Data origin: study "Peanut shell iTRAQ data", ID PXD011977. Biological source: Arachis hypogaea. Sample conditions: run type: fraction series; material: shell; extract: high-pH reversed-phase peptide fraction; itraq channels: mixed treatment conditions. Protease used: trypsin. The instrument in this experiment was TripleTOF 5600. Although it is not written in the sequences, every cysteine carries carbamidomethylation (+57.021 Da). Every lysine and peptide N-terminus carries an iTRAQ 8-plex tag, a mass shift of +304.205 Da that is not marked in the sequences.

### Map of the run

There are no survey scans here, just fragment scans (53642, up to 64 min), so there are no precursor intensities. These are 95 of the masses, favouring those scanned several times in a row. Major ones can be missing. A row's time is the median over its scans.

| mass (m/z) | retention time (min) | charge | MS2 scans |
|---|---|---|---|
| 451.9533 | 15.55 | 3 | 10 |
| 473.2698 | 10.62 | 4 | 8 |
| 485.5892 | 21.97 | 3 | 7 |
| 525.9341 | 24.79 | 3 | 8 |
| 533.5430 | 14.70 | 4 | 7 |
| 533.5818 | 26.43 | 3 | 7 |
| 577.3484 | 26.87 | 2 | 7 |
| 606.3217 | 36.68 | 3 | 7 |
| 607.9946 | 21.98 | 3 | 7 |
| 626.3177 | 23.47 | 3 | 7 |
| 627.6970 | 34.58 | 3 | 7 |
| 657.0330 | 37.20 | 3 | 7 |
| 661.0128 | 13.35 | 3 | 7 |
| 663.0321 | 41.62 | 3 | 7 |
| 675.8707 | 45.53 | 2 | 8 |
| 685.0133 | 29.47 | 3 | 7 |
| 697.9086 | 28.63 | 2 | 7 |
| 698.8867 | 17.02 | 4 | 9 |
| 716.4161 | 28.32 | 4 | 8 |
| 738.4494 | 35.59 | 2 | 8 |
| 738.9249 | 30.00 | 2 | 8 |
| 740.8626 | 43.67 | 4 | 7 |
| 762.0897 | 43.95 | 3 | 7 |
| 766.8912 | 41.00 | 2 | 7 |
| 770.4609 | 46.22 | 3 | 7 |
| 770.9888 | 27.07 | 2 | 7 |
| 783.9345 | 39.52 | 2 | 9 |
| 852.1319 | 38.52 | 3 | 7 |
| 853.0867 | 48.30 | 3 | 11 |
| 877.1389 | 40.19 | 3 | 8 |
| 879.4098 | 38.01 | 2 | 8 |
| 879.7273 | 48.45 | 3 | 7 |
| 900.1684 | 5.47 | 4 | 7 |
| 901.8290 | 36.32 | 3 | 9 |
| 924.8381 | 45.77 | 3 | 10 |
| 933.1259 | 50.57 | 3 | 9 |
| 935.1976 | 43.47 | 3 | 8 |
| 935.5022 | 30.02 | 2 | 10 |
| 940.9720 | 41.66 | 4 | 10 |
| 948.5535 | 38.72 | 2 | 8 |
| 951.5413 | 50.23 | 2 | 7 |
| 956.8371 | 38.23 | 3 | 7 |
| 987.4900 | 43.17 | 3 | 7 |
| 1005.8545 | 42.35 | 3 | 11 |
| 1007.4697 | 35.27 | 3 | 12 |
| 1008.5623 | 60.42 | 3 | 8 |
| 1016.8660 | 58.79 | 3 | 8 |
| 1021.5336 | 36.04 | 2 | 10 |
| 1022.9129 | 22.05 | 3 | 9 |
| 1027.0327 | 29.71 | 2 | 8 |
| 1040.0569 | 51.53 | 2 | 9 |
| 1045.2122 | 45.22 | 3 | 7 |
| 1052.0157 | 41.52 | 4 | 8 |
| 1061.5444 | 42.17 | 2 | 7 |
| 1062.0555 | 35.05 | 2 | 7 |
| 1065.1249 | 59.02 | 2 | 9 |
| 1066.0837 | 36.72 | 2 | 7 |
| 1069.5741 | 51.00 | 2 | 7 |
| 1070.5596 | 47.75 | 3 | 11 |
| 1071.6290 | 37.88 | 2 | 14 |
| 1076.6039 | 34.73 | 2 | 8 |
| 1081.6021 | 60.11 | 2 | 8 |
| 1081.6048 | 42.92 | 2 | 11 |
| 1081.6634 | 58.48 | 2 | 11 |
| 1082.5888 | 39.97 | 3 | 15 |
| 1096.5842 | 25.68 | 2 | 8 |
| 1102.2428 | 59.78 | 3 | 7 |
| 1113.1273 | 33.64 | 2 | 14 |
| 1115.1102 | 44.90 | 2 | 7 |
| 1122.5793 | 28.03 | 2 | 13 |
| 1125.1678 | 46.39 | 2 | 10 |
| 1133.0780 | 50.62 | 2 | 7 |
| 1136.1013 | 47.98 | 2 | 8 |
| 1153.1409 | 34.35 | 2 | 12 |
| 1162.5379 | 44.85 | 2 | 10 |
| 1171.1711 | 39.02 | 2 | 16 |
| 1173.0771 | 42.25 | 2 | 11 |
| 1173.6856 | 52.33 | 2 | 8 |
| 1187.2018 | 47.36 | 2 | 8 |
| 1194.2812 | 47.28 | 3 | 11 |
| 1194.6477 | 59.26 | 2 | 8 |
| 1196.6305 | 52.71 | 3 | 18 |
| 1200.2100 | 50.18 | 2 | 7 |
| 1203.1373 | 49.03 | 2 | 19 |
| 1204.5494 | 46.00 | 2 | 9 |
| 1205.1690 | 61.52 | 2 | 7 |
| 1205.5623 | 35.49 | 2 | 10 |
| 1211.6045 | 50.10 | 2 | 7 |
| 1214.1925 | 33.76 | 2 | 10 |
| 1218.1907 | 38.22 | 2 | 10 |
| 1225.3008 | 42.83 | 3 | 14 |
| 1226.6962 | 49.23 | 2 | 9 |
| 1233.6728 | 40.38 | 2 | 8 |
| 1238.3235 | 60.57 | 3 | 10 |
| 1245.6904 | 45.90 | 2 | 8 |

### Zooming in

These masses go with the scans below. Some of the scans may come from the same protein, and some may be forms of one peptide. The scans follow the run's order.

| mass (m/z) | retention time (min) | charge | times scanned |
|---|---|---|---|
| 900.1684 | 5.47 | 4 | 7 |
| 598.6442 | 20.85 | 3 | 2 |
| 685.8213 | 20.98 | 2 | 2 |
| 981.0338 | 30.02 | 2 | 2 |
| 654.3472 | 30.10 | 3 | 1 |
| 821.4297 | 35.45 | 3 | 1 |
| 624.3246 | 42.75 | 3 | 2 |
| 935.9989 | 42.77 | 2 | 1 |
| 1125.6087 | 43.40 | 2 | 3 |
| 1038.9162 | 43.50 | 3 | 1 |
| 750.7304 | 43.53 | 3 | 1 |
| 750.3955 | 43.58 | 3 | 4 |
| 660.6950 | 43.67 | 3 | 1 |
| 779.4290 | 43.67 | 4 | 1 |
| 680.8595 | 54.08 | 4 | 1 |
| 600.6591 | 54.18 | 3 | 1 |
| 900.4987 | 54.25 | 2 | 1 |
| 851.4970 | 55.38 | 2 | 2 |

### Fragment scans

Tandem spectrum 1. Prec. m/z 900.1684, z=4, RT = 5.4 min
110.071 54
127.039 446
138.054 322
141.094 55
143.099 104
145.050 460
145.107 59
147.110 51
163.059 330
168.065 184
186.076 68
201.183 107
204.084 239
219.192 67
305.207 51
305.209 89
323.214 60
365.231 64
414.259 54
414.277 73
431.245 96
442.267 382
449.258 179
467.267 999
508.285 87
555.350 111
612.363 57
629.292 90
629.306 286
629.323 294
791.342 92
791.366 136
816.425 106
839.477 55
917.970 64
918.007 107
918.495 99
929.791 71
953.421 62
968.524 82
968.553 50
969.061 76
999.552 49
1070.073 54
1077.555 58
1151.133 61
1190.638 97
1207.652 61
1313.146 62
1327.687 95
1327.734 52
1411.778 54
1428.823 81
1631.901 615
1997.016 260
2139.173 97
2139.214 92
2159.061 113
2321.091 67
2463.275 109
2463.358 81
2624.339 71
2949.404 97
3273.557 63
Best candidate: no confident match

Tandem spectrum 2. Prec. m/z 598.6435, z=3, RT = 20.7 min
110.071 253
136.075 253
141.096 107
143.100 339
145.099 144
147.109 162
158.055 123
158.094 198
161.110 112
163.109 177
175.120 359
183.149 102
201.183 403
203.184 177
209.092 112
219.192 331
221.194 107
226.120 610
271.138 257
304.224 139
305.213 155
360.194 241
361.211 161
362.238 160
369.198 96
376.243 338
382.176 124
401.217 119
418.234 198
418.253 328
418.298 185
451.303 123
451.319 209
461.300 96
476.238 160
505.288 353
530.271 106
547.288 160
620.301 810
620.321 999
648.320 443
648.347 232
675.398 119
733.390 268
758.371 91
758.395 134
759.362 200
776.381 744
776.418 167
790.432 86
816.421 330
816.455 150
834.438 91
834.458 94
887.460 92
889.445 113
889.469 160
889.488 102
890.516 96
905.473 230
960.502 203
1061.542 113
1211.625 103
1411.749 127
Best candidate: AEDITAIQTESGVR
Confidence: very strong
Interpreted peaks: {"175.120": "y1+", "418.234": "y4+", "547.288": "y5+", "648.320": "y6+", "776.381": "y7+", "889.469": "y8+", "960.502": "y9+", "1061.542": "y10+", "376.243": "b1+", "505.288": "b2+", "620.321": "b3+", "733.390": "b4+", "834.458": "b5+", "905.473": "b6+", "158.094": "y1-NH3+", "401.217": "y4-NH3+", "758.371": "y7-H2O+", "759.362": "y7-NH3+", "816.455": "b5-H2O+", "887.460": "b6-H2O+"}

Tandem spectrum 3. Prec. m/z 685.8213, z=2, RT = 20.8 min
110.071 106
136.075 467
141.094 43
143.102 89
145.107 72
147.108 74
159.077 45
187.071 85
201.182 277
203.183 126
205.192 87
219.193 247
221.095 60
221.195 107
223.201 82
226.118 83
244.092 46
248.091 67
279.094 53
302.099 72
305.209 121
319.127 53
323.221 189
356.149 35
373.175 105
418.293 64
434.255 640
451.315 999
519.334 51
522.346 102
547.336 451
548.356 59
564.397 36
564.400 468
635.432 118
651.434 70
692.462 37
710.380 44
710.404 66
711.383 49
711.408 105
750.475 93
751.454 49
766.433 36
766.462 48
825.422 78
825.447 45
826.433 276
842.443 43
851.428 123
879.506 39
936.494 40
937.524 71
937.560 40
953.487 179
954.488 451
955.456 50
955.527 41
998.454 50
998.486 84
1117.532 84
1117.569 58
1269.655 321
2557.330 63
Best candidate: none found

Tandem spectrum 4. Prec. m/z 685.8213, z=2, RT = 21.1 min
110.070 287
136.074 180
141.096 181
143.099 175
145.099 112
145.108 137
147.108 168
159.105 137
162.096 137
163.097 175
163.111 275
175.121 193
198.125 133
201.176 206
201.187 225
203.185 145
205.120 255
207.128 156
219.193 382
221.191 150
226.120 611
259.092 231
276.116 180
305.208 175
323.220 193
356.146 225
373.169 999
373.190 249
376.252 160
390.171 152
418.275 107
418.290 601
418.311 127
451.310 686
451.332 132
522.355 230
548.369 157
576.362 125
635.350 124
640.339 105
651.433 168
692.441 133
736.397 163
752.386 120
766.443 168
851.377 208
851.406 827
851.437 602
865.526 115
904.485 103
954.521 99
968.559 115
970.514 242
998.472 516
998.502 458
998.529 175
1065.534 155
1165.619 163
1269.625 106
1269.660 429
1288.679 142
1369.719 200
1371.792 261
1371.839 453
Best candidate: ISACDFPQE
Confidence: very strong
Interpreted peaks: {"276.116": "y2+", "373.169": "y3+", "418.290": "b1+", "576.362": "b3+", "736.397": "b4+", "851.437": "b5+", "998.502": "b6+", "259.092": "y2-NH3+", "356.146": "y3-NH3+", "548.369": "a3+", "305.208": "intact tag"}

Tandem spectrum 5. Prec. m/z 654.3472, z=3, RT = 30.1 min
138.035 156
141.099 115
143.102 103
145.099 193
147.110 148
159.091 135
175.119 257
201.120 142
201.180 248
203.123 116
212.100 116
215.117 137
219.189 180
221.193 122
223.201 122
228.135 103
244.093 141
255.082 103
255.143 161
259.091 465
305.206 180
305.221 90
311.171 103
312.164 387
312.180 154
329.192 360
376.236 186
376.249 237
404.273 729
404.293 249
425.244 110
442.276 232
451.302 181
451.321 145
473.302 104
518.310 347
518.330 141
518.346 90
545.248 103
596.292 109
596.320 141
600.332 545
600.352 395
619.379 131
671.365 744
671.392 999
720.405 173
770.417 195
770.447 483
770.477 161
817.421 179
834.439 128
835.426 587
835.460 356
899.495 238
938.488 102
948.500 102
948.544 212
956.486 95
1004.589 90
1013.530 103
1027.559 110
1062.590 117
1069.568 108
Best candidate: VNTTDLNEVASAIGPR
Confidence: very strong
Interpreted peaks: {"175.119": "y1+", "329.192": "y3+", "442.276": "y4+", "600.352": "y6+", "671.392": "y7+", "770.447": "y8+", "899.495": "y9+", "1013.530": "y10+", "518.330": "b2+", "619.379": "b3+", "720.405": "b4+", "835.460": "b5+", "948.544": "b6+", "1062.590": "b7+", "255.143": "y2-NH3+", "312.164": "y3-NH3+", "425.244": "y4-NH3+", "817.421": "b5-H2O+"}

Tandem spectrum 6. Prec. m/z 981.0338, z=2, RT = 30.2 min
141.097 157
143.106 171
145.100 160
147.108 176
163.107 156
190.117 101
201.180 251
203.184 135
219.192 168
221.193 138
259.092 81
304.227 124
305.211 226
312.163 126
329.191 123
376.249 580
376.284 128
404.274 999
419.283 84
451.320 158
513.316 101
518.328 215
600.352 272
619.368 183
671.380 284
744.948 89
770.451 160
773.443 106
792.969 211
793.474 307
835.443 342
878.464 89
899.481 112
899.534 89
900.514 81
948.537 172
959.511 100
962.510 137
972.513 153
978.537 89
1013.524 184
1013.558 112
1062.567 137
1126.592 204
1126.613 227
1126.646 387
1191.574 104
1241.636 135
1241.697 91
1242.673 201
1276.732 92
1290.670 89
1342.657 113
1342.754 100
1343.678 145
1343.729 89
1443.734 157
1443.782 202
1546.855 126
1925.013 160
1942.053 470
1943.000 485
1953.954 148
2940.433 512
The same neutral mass as scan 5, at another charge and at about the same time. Shared peaks include scan 5's b6+, b7+, y3+, y6+, y7+, y8+, y9+ and y10+.
Best candidate: VNTTDLNEVASAIGPR
Confidence: very strong
Interpreted peaks: {"329.191": "y3+", "513.316": "y5+", "600.352": "y6+", "671.380": "y7+", "770.451": "y8+", "899.481": "y9+", "1013.524": "y10+", "1126.613": "y11+", "1241.636": "y12+", "1443.734": "y14+", "404.274": "b1+", "518.328": "b2+", "619.368": "b3+", "835.443": "b5+", "948.537": "b6+", "1062.567": "b7+", "1290.670": "b9+", "312.163": "y3-NH3+", "1343.729": "b10-H2O+", "376.284": "a1+", "972.513": "precursor-NH3++", "305.211": "intact tag"}

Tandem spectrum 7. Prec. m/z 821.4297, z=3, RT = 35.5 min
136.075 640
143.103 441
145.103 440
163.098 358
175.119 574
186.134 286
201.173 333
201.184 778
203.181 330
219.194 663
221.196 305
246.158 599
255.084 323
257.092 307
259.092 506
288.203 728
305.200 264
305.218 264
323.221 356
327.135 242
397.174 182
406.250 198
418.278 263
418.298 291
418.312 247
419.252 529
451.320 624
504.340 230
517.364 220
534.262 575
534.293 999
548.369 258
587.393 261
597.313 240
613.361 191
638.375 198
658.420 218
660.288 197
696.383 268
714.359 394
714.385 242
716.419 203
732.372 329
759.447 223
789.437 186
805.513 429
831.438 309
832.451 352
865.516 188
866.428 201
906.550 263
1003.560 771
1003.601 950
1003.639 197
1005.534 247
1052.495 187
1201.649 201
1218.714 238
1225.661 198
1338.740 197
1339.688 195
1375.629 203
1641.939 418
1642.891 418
Best candidate: NDPTVPNNSNTPTFASVILR with an M+1 precursor
Confidence: weak
Other contenders: NDPTVPNN[+0.9840]SNTPTFASVILR (very weak); NDPTVPN[+0.9840]NSNTPTFASVILR (very weak); NDPTVPNNSN[+0.9840]TPTFASVILR (very weak)
Either deamidation, or the instrument picked a heavier isotope.
Interpreted peaks (first sequence): {"175.119": "y1+", "288.203": "y2+", "587.393": "y5+", "658.420": "y6+", "906.550": "y8+", "1003.601": "y9+", "419.252": "b1+", "534.293": "b2+", "732.372": "b4+", "831.438": "b5+", "1201.649": "y11-NH3+", "714.385": "b4-H2O+"}

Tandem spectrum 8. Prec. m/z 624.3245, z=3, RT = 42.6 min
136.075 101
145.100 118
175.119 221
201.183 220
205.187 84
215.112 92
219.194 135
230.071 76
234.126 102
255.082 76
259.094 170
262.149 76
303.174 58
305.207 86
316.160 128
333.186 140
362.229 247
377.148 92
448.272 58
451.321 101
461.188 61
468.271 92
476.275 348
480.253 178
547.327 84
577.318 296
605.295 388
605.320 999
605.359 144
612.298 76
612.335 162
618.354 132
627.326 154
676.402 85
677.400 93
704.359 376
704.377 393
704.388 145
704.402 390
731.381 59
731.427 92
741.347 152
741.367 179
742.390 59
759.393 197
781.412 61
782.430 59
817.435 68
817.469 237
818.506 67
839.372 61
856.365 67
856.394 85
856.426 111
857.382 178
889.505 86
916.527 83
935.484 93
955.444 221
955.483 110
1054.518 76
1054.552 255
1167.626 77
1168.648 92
Best candidate: GNEVIVVDNFFTGR
Confidence: very strong
Interpreted peaks: {"175.119": "y1+", "333.186": "y3+", "480.253": "y4+", "627.326": "y5+", "741.367": "y6+", "856.394": "y7+", "1054.518": "y9+", "1167.626": "y10+", "362.229": "b1+", "476.275": "b2+", "605.320": "b3+", "704.388": "b4+", "817.469": "b5+", "916.527": "b6+", "215.112": "y2-NH3+", "316.160": "y3-NH3+", "839.372": "y7-NH3+", "577.318": "a3+"}

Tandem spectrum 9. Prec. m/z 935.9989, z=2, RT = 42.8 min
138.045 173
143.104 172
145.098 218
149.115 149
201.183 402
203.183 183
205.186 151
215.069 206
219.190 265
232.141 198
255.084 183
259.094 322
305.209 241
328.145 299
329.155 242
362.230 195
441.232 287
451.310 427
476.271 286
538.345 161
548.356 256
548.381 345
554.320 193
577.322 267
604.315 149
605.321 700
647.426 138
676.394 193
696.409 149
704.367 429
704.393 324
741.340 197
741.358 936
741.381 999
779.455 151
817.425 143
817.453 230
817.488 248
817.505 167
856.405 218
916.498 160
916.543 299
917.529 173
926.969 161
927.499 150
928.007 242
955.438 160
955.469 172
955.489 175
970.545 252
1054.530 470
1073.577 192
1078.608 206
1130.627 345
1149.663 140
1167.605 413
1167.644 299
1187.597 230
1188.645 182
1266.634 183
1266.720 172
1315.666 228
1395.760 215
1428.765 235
Same neutral mass as scan 8, at another charge and at about the same time. The peaks in common include that scan's b3+, b4+, b5+, b6+, y6+, y7+, y9+ and y10+.
Best candidate: GNEVIVVDNFFTGR
Confidence: very strong
Interpreted peaks: {"232.141": "y2+", "741.358": "y6+", "856.405": "y7+", "955.469": "y8+", "1054.530": "y9+", "1167.605": "y10+", "362.230": "b1+", "476.271": "b2+", "605.321": "b3+", "704.393": "b4+", "817.488": "b5+", "916.543": "b6+", "1130.627": "b8+", "577.322": "a3+", "676.394": "a4+", "927.499": "precursor-NH3++", "928.007": "precursor-NH3++ 13C"}

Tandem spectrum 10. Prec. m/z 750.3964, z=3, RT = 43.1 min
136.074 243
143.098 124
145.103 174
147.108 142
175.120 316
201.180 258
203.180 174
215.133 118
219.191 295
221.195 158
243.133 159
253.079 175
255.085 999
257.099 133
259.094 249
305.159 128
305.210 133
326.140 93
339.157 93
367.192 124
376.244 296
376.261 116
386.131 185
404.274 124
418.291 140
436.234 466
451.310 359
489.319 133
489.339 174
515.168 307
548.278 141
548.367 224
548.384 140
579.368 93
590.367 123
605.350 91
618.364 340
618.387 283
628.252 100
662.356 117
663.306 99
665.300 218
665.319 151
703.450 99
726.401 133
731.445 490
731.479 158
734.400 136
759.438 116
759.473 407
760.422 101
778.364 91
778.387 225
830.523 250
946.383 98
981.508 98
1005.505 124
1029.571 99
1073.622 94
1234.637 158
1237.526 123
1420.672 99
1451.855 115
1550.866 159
Best candidate: ALELVNAGATNLINDGGFR
Confidence: very strong
Interpreted peaks: {"175.120": "y1+", "436.234": "y4+", "665.300": "y6+", "778.387": "y7+", "1005.505": "y9+", "1234.637": "y12+", "376.244": "b1+", "489.339": "b2+", "618.387": "b3+", "830.523": "b5+", "305.159": "y2-NH3+"}

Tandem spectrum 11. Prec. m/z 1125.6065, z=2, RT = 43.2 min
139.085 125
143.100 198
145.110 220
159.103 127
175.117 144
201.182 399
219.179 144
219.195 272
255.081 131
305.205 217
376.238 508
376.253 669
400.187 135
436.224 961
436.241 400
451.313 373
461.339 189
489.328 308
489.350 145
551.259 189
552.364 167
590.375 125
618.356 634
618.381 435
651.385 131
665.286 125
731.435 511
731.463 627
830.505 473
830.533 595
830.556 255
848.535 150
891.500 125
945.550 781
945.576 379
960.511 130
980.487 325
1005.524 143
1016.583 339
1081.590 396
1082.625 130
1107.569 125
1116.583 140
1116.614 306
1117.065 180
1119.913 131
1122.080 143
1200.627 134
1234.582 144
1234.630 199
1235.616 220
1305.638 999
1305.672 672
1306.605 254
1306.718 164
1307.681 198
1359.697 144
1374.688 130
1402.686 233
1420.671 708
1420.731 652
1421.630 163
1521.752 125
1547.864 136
Compared with scan 10, this peptide measures about 1.03 Da heavier. The peaks in common include that scan's b1+, b2+, b3+, b5+, y1+, y4+, y9+ and y12+.
Best candidate: ALELVN[+0.9840]AGATNLINDGGFR
Confidence: very strong
Interpreted peaks: {"175.117": "y1+", "436.224": "y4+", "551.259": "y5+", "1005.524": "y9+", "1234.630": "y12+", "1305.638": "y13+", "1420.671": "y14+", "376.253": "b1+", "489.328": "b2+", "618.381": "b3+", "731.463": "b4+", "830.533": "b5+", "945.550": "b6+", "1016.583": "b7+", "1402.686": "y14-H2O+", "461.339": "a2+", "590.375": "a3+", "1116.614": "precursor-H2O++"}

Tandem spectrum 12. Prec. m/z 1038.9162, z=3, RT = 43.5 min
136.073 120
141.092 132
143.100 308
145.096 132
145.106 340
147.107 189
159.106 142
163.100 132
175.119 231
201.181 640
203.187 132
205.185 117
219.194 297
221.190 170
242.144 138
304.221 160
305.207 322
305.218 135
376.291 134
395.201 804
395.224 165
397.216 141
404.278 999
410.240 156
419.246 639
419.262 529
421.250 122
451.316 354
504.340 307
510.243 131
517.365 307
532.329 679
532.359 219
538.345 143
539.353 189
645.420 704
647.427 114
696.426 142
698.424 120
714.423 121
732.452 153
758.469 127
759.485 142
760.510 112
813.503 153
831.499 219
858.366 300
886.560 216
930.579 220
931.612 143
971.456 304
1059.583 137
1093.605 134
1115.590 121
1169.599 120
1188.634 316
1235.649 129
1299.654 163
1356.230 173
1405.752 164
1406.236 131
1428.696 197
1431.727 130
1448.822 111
Best candidate: VLQSVVPIKDEEVVLGQYDGYR
Confidence: strong
Interpreted peaks: {"175.119": "y1+", "395.201": "y3+", "858.366": "y7+", "971.456": "y8+", "1169.599": "y10+", "1235.649": "y19++", "1356.230": "y21++", "404.278": "b1+", "517.365": "b2+", "645.420": "b3+", "732.452": "b4+", "930.579": "b6+", "813.503": "b5-H2O+", "376.291": "a1+", "758.469": "internal PIKD", "136.073": "imm(Y)"}

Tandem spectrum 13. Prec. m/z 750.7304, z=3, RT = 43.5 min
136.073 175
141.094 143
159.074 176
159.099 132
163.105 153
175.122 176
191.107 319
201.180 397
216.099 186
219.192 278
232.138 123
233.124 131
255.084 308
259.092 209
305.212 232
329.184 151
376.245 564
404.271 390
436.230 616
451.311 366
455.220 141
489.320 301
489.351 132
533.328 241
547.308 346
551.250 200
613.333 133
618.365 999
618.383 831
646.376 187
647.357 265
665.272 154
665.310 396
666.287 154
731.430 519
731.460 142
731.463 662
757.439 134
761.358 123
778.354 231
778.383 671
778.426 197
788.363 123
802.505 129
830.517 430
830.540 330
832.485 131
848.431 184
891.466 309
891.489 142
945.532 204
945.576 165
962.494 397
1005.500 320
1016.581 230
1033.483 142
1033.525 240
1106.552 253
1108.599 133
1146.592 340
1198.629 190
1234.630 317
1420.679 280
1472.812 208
The same neutral mass as scan 11, in a different charge state and at about the same time. The peaks in common include scan 11's b4+, b5+, b7+, y1+, y4+, y5+, y12+ and y14+.
Best candidate: ALELVN[+0.9840]AGATNLINDGGFR
Confidence: strong
Interpreted peaks: {"175.122": "y1+", "436.230": "y4+", "551.250": "y5+", "665.310": "y6+", "778.383": "y7+", "891.466": "y8+", "1005.500": "y9+", "1106.552": "y10+", "1234.630": "y12+", "1420.679": "y14+", "376.245": "b1+", "618.383": "b3+", "731.460": "b4+", "830.540": "b5+", "1016.581": "b7+", "1472.812": "b12+", "761.358": "y7-NH3+", "305.212": "intact tag"}

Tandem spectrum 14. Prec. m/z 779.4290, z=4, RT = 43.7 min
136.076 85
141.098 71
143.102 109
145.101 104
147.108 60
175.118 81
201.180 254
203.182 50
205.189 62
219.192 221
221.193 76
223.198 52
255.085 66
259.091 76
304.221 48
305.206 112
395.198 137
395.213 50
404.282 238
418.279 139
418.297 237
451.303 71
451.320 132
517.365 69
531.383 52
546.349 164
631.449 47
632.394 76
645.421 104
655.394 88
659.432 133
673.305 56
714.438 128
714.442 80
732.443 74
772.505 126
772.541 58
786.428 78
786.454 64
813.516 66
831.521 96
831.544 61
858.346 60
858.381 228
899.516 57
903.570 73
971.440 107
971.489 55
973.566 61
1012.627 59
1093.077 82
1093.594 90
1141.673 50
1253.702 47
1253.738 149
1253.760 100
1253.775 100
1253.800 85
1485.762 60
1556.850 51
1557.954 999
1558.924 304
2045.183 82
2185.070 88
Same neutral mass as scan 12, at another charge and at about the same time. Recurring here: that scan's b1+, b2+, b3+, b4+, y1+, y3+, y7+ and y8+.
Best candidate: VLQSVVPIKDEEVVLGQYDGYR
Confidence: very strong
Interpreted peaks: {"175.118": "y1+", "395.198": "y3+", "673.305": "y5+", "858.381": "y7+", "971.440": "y8+", "1093.077": "y16++", "404.282": "b1+", "517.365": "b2+", "645.421": "b3+", "732.443": "b4+", "831.521": "b5+", "973.566": "b12++", "2045.183": "b13+", "714.442": "b4-H2O+", "813.516": "b5-H2O+", "136.076": "imm(Y)"}

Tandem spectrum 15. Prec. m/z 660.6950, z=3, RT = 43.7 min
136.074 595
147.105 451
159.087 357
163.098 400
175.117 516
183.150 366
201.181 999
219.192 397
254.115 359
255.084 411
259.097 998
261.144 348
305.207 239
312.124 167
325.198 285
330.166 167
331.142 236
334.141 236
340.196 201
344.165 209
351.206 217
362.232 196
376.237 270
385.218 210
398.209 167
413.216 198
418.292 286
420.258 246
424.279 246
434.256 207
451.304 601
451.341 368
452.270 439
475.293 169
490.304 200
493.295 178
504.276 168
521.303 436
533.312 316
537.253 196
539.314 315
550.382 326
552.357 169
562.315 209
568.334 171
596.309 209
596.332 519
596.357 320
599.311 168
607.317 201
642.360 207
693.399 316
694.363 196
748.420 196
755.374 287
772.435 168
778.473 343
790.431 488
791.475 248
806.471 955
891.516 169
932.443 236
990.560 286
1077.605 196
Best candidate: FSGPIPSSLSSLTNLR
Confidence: very strong
Interpreted peaks: {"175.117": "y1+", "790.431": "y7+", "452.270": "y8++", "539.314": "b2+", "596.332": "b3+", "693.399": "b4+", "806.471": "b5+", "990.560": "b7+", "1077.605": "b8+", "385.218": "y3-NH3+", "772.435": "y7-H2O+", "521.303": "b2-H2O+", "424.279": "a1+", "568.334": "a3+", "778.473": "a5+"}

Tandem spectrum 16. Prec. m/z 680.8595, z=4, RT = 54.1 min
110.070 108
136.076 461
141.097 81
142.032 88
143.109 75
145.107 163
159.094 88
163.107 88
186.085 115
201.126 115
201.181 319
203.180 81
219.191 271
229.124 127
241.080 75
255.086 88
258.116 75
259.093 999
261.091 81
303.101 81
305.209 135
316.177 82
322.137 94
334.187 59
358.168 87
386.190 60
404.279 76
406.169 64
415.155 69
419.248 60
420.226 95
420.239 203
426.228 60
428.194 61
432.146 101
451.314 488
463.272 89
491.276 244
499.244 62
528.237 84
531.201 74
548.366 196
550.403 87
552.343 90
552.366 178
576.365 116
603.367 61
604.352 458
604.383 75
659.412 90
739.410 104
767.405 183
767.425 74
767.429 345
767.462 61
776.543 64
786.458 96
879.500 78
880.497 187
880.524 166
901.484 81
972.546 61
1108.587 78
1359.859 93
Best candidate: DALYLIDIGQNDIADSFTK
Confidence: very strong
Interpreted peaks: {"451.314": "y1+", "552.366": "y2+", "786.458": "y4+", "901.484": "y5+", "972.546": "y6+", "420.239": "b1+", "491.276": "b2+", "604.352": "b3+", "767.425": "b4+", "880.497": "b5+", "463.272": "a2+", "576.365": "a3+", "415.155": "internal GQND", "136.076": "imm(Y)", "305.209": "intact tag"}

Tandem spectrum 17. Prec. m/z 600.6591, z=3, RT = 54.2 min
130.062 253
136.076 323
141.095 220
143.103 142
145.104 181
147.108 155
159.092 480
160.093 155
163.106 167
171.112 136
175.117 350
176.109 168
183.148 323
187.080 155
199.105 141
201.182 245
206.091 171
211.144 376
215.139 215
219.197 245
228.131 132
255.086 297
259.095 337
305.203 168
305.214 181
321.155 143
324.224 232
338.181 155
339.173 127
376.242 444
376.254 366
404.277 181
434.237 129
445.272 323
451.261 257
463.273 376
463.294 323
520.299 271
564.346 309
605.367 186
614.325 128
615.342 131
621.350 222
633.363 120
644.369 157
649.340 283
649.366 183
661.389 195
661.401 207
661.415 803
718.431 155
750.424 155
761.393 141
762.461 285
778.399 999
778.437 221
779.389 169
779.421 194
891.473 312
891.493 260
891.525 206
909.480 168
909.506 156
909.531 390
Best candidate: ASWEIFTPLLYR
Confidence: very strong
Interpreted peaks: {"175.117": "y1+", "338.181": "y2+", "451.261": "y3+", "564.346": "y4+", "661.401": "y5+", "762.461": "y6+", "909.531": "y7+", "376.254": "b1+", "463.273": "b2+", "649.366": "b3+", "778.399": "b4+", "891.493": "b5+", "321.155": "y2-NH3+", "434.237": "y3-NH3+", "644.369": "y5-NH3+", "445.272": "b2-H2O+", "136.076": "imm(Y)", "159.092": "imm(W)", "305.214": "intact tag", "160.093": "imm(W) 13C"}

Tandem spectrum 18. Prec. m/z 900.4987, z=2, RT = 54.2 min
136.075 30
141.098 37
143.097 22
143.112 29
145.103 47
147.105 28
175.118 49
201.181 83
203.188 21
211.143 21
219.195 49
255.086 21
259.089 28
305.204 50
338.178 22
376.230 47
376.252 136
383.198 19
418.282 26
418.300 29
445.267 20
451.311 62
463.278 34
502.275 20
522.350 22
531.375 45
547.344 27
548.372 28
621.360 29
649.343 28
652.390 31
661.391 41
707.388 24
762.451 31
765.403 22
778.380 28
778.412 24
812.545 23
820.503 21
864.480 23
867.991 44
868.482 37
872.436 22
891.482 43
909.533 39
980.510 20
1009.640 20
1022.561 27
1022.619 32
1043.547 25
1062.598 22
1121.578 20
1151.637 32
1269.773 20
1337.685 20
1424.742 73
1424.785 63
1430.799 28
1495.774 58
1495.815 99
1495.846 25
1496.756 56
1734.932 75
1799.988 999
Same neutral mass as scan 17, at another charge and at about the same time. Shared peaks include that scan's b2+, b4+, b5+, y1+, y2+, y5+, y6+ and y7+.
Best candidate: ASWEIFTPLLYR
Confidence: very strong
Interpreted peaks: {"175.118": "y1+", "338.178": "y2+", "661.391": "y5+", "762.451": "y6+", "909.533": "y7+", "1022.619": "y8+", "1151.637": "y9+", "1424.742": "y11+", "376.252": "b1+", "463.278": "b2+", "778.412": "b4+", "891.482": "b5+", "445.267": "b2-H2O+", "1121.578": "b7-H2O+", "621.360": "a3+", "1799.988": "precursor+", "136.075": "imm(Y)"}

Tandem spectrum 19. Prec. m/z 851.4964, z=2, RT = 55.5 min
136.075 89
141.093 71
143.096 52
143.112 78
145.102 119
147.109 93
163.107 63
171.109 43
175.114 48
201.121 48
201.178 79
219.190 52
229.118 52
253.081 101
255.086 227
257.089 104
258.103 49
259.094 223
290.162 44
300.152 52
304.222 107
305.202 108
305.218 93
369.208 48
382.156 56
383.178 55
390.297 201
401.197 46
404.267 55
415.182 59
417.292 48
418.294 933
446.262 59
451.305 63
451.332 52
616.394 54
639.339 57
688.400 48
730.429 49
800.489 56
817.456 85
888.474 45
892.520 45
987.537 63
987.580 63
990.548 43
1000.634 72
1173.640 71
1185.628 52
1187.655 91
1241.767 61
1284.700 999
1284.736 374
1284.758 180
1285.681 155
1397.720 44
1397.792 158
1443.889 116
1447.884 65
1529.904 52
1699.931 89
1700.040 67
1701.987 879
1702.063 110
Best candidate: IPTVVAEIETAVR
Confidence: very strong
Interpreted peaks: {"688.400": "y6+", "888.474": "y8+", "987.537": "y9+", "1187.655": "y11+", "1284.700": "y12+", "418.294": "b1+", "616.394": "b3+", "390.297": "a1+", "1701.987": "precursor+", "300.152": "internal VAE"}

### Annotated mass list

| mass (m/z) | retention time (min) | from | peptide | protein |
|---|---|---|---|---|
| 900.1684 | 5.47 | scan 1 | unknown | - |
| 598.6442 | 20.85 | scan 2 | AEDITAIQTESGVR | Rhamnogalacturonase A/B/Epimerase-like pectate lyase domain-containing protein (A0A445DCW4) |
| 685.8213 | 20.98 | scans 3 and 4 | ISACDFPQE | Rhamnogalacturonase A/B/Epimerase-like pectate lyase domain-containing protein (A0A445DCW4) |
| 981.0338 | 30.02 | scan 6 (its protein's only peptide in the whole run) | VNTTDLNEVASAIGPR | Cystathionine beta-lyase, chloroplastic (A0A445CM19) (rests on one peptide) |
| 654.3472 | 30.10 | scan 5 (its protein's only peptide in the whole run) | VNTTDLNEVASAIGPR | Cystathionine beta-lyase, chloroplastic (A0A445CM19) (rests on one peptide) |
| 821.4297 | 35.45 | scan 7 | NDPTVPNNSNTPTFASVILR with an M+1 precursor (uncertain) | Glucose-6-phosphate 1-dehydrogenase (A0A445B1Z1) |
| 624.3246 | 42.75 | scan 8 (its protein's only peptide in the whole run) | GNEVIVVDNFFTGR | UDP-glucuronic acid decarboxylase 1 (A0A445EDP9) (rests on one peptide) |
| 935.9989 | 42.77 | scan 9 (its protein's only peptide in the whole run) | GNEVIVVDNFFTGR | UDP-glucuronic acid decarboxylase 1 (A0A445EDP9) (rests on one peptide) |
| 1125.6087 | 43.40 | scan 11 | ALELVN[+0.9840]AGATNLINDGGFR | GDSL esterase/lipase (A0A445CN60) |
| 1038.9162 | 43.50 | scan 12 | VLQSVVPIKDEEVVLGQYDGYR | Glucose-6-phosphate 1-dehydrogenase (A0A445B1Z1) |
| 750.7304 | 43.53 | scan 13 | ALELVN[+0.9840]AGATNLINDGGFR | GDSL esterase/lipase (A0A445CN60) |
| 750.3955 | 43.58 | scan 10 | ALELVNAGATNLINDGGFR | GDSL esterase/lipase (A0A445CN60) |
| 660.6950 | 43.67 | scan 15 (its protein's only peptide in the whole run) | FSGPIPSSLSSLTNLR | non-specific serine/threonine protein kinase (A0A445ARI9) (rests on one peptide) |
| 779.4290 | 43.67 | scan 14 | VLQSVVPIKDEEVVLGQYDGYR | Glucose-6-phosphate 1-dehydrogenase (A0A445B1Z1) |
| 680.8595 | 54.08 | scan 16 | DALYLIDIGQNDIADSFTK | GDSL esterase/lipase (A0A445CN60) |
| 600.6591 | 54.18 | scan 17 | ASWEIFTPLLYR | Glucose-6-phosphate 1-dehydrogenase (A0A445B1Z1) |
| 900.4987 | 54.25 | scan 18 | ASWEIFTPLLYR | Glucose-6-phosphate 1-dehydrogenase (A0A445B1Z1) |
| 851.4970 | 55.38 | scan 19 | IPTVVAEIETAVR | GDSL esterase/lipase (A0A445CN60) |

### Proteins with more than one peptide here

- Scans 2 and 4: 2 peptides of Rhamnogalacturonase A/B/Epimerase-like pectate lyase domain-containing protein (Ahy_A04g018112, A0A445DCW4). These scans cover residues 316-329 and 455-463 of its 482 residues.
- Scans 7, 12, 14, 17 and 18: 3 peptides of Glucose-6-phosphate 1-dehydrogenase (Ahy_A10g047211, A0A445B1Z1). These scans cover residues 643-684 and 797-808 of its 852 residues.
- Scans 10, 11, 13, 16 and 19: 3 peptides of GDSL esterase/lipase (Ahy_A06g027294, A0A445CN60). These scans cover residues 151-188 and 199-211 of its 376 residues.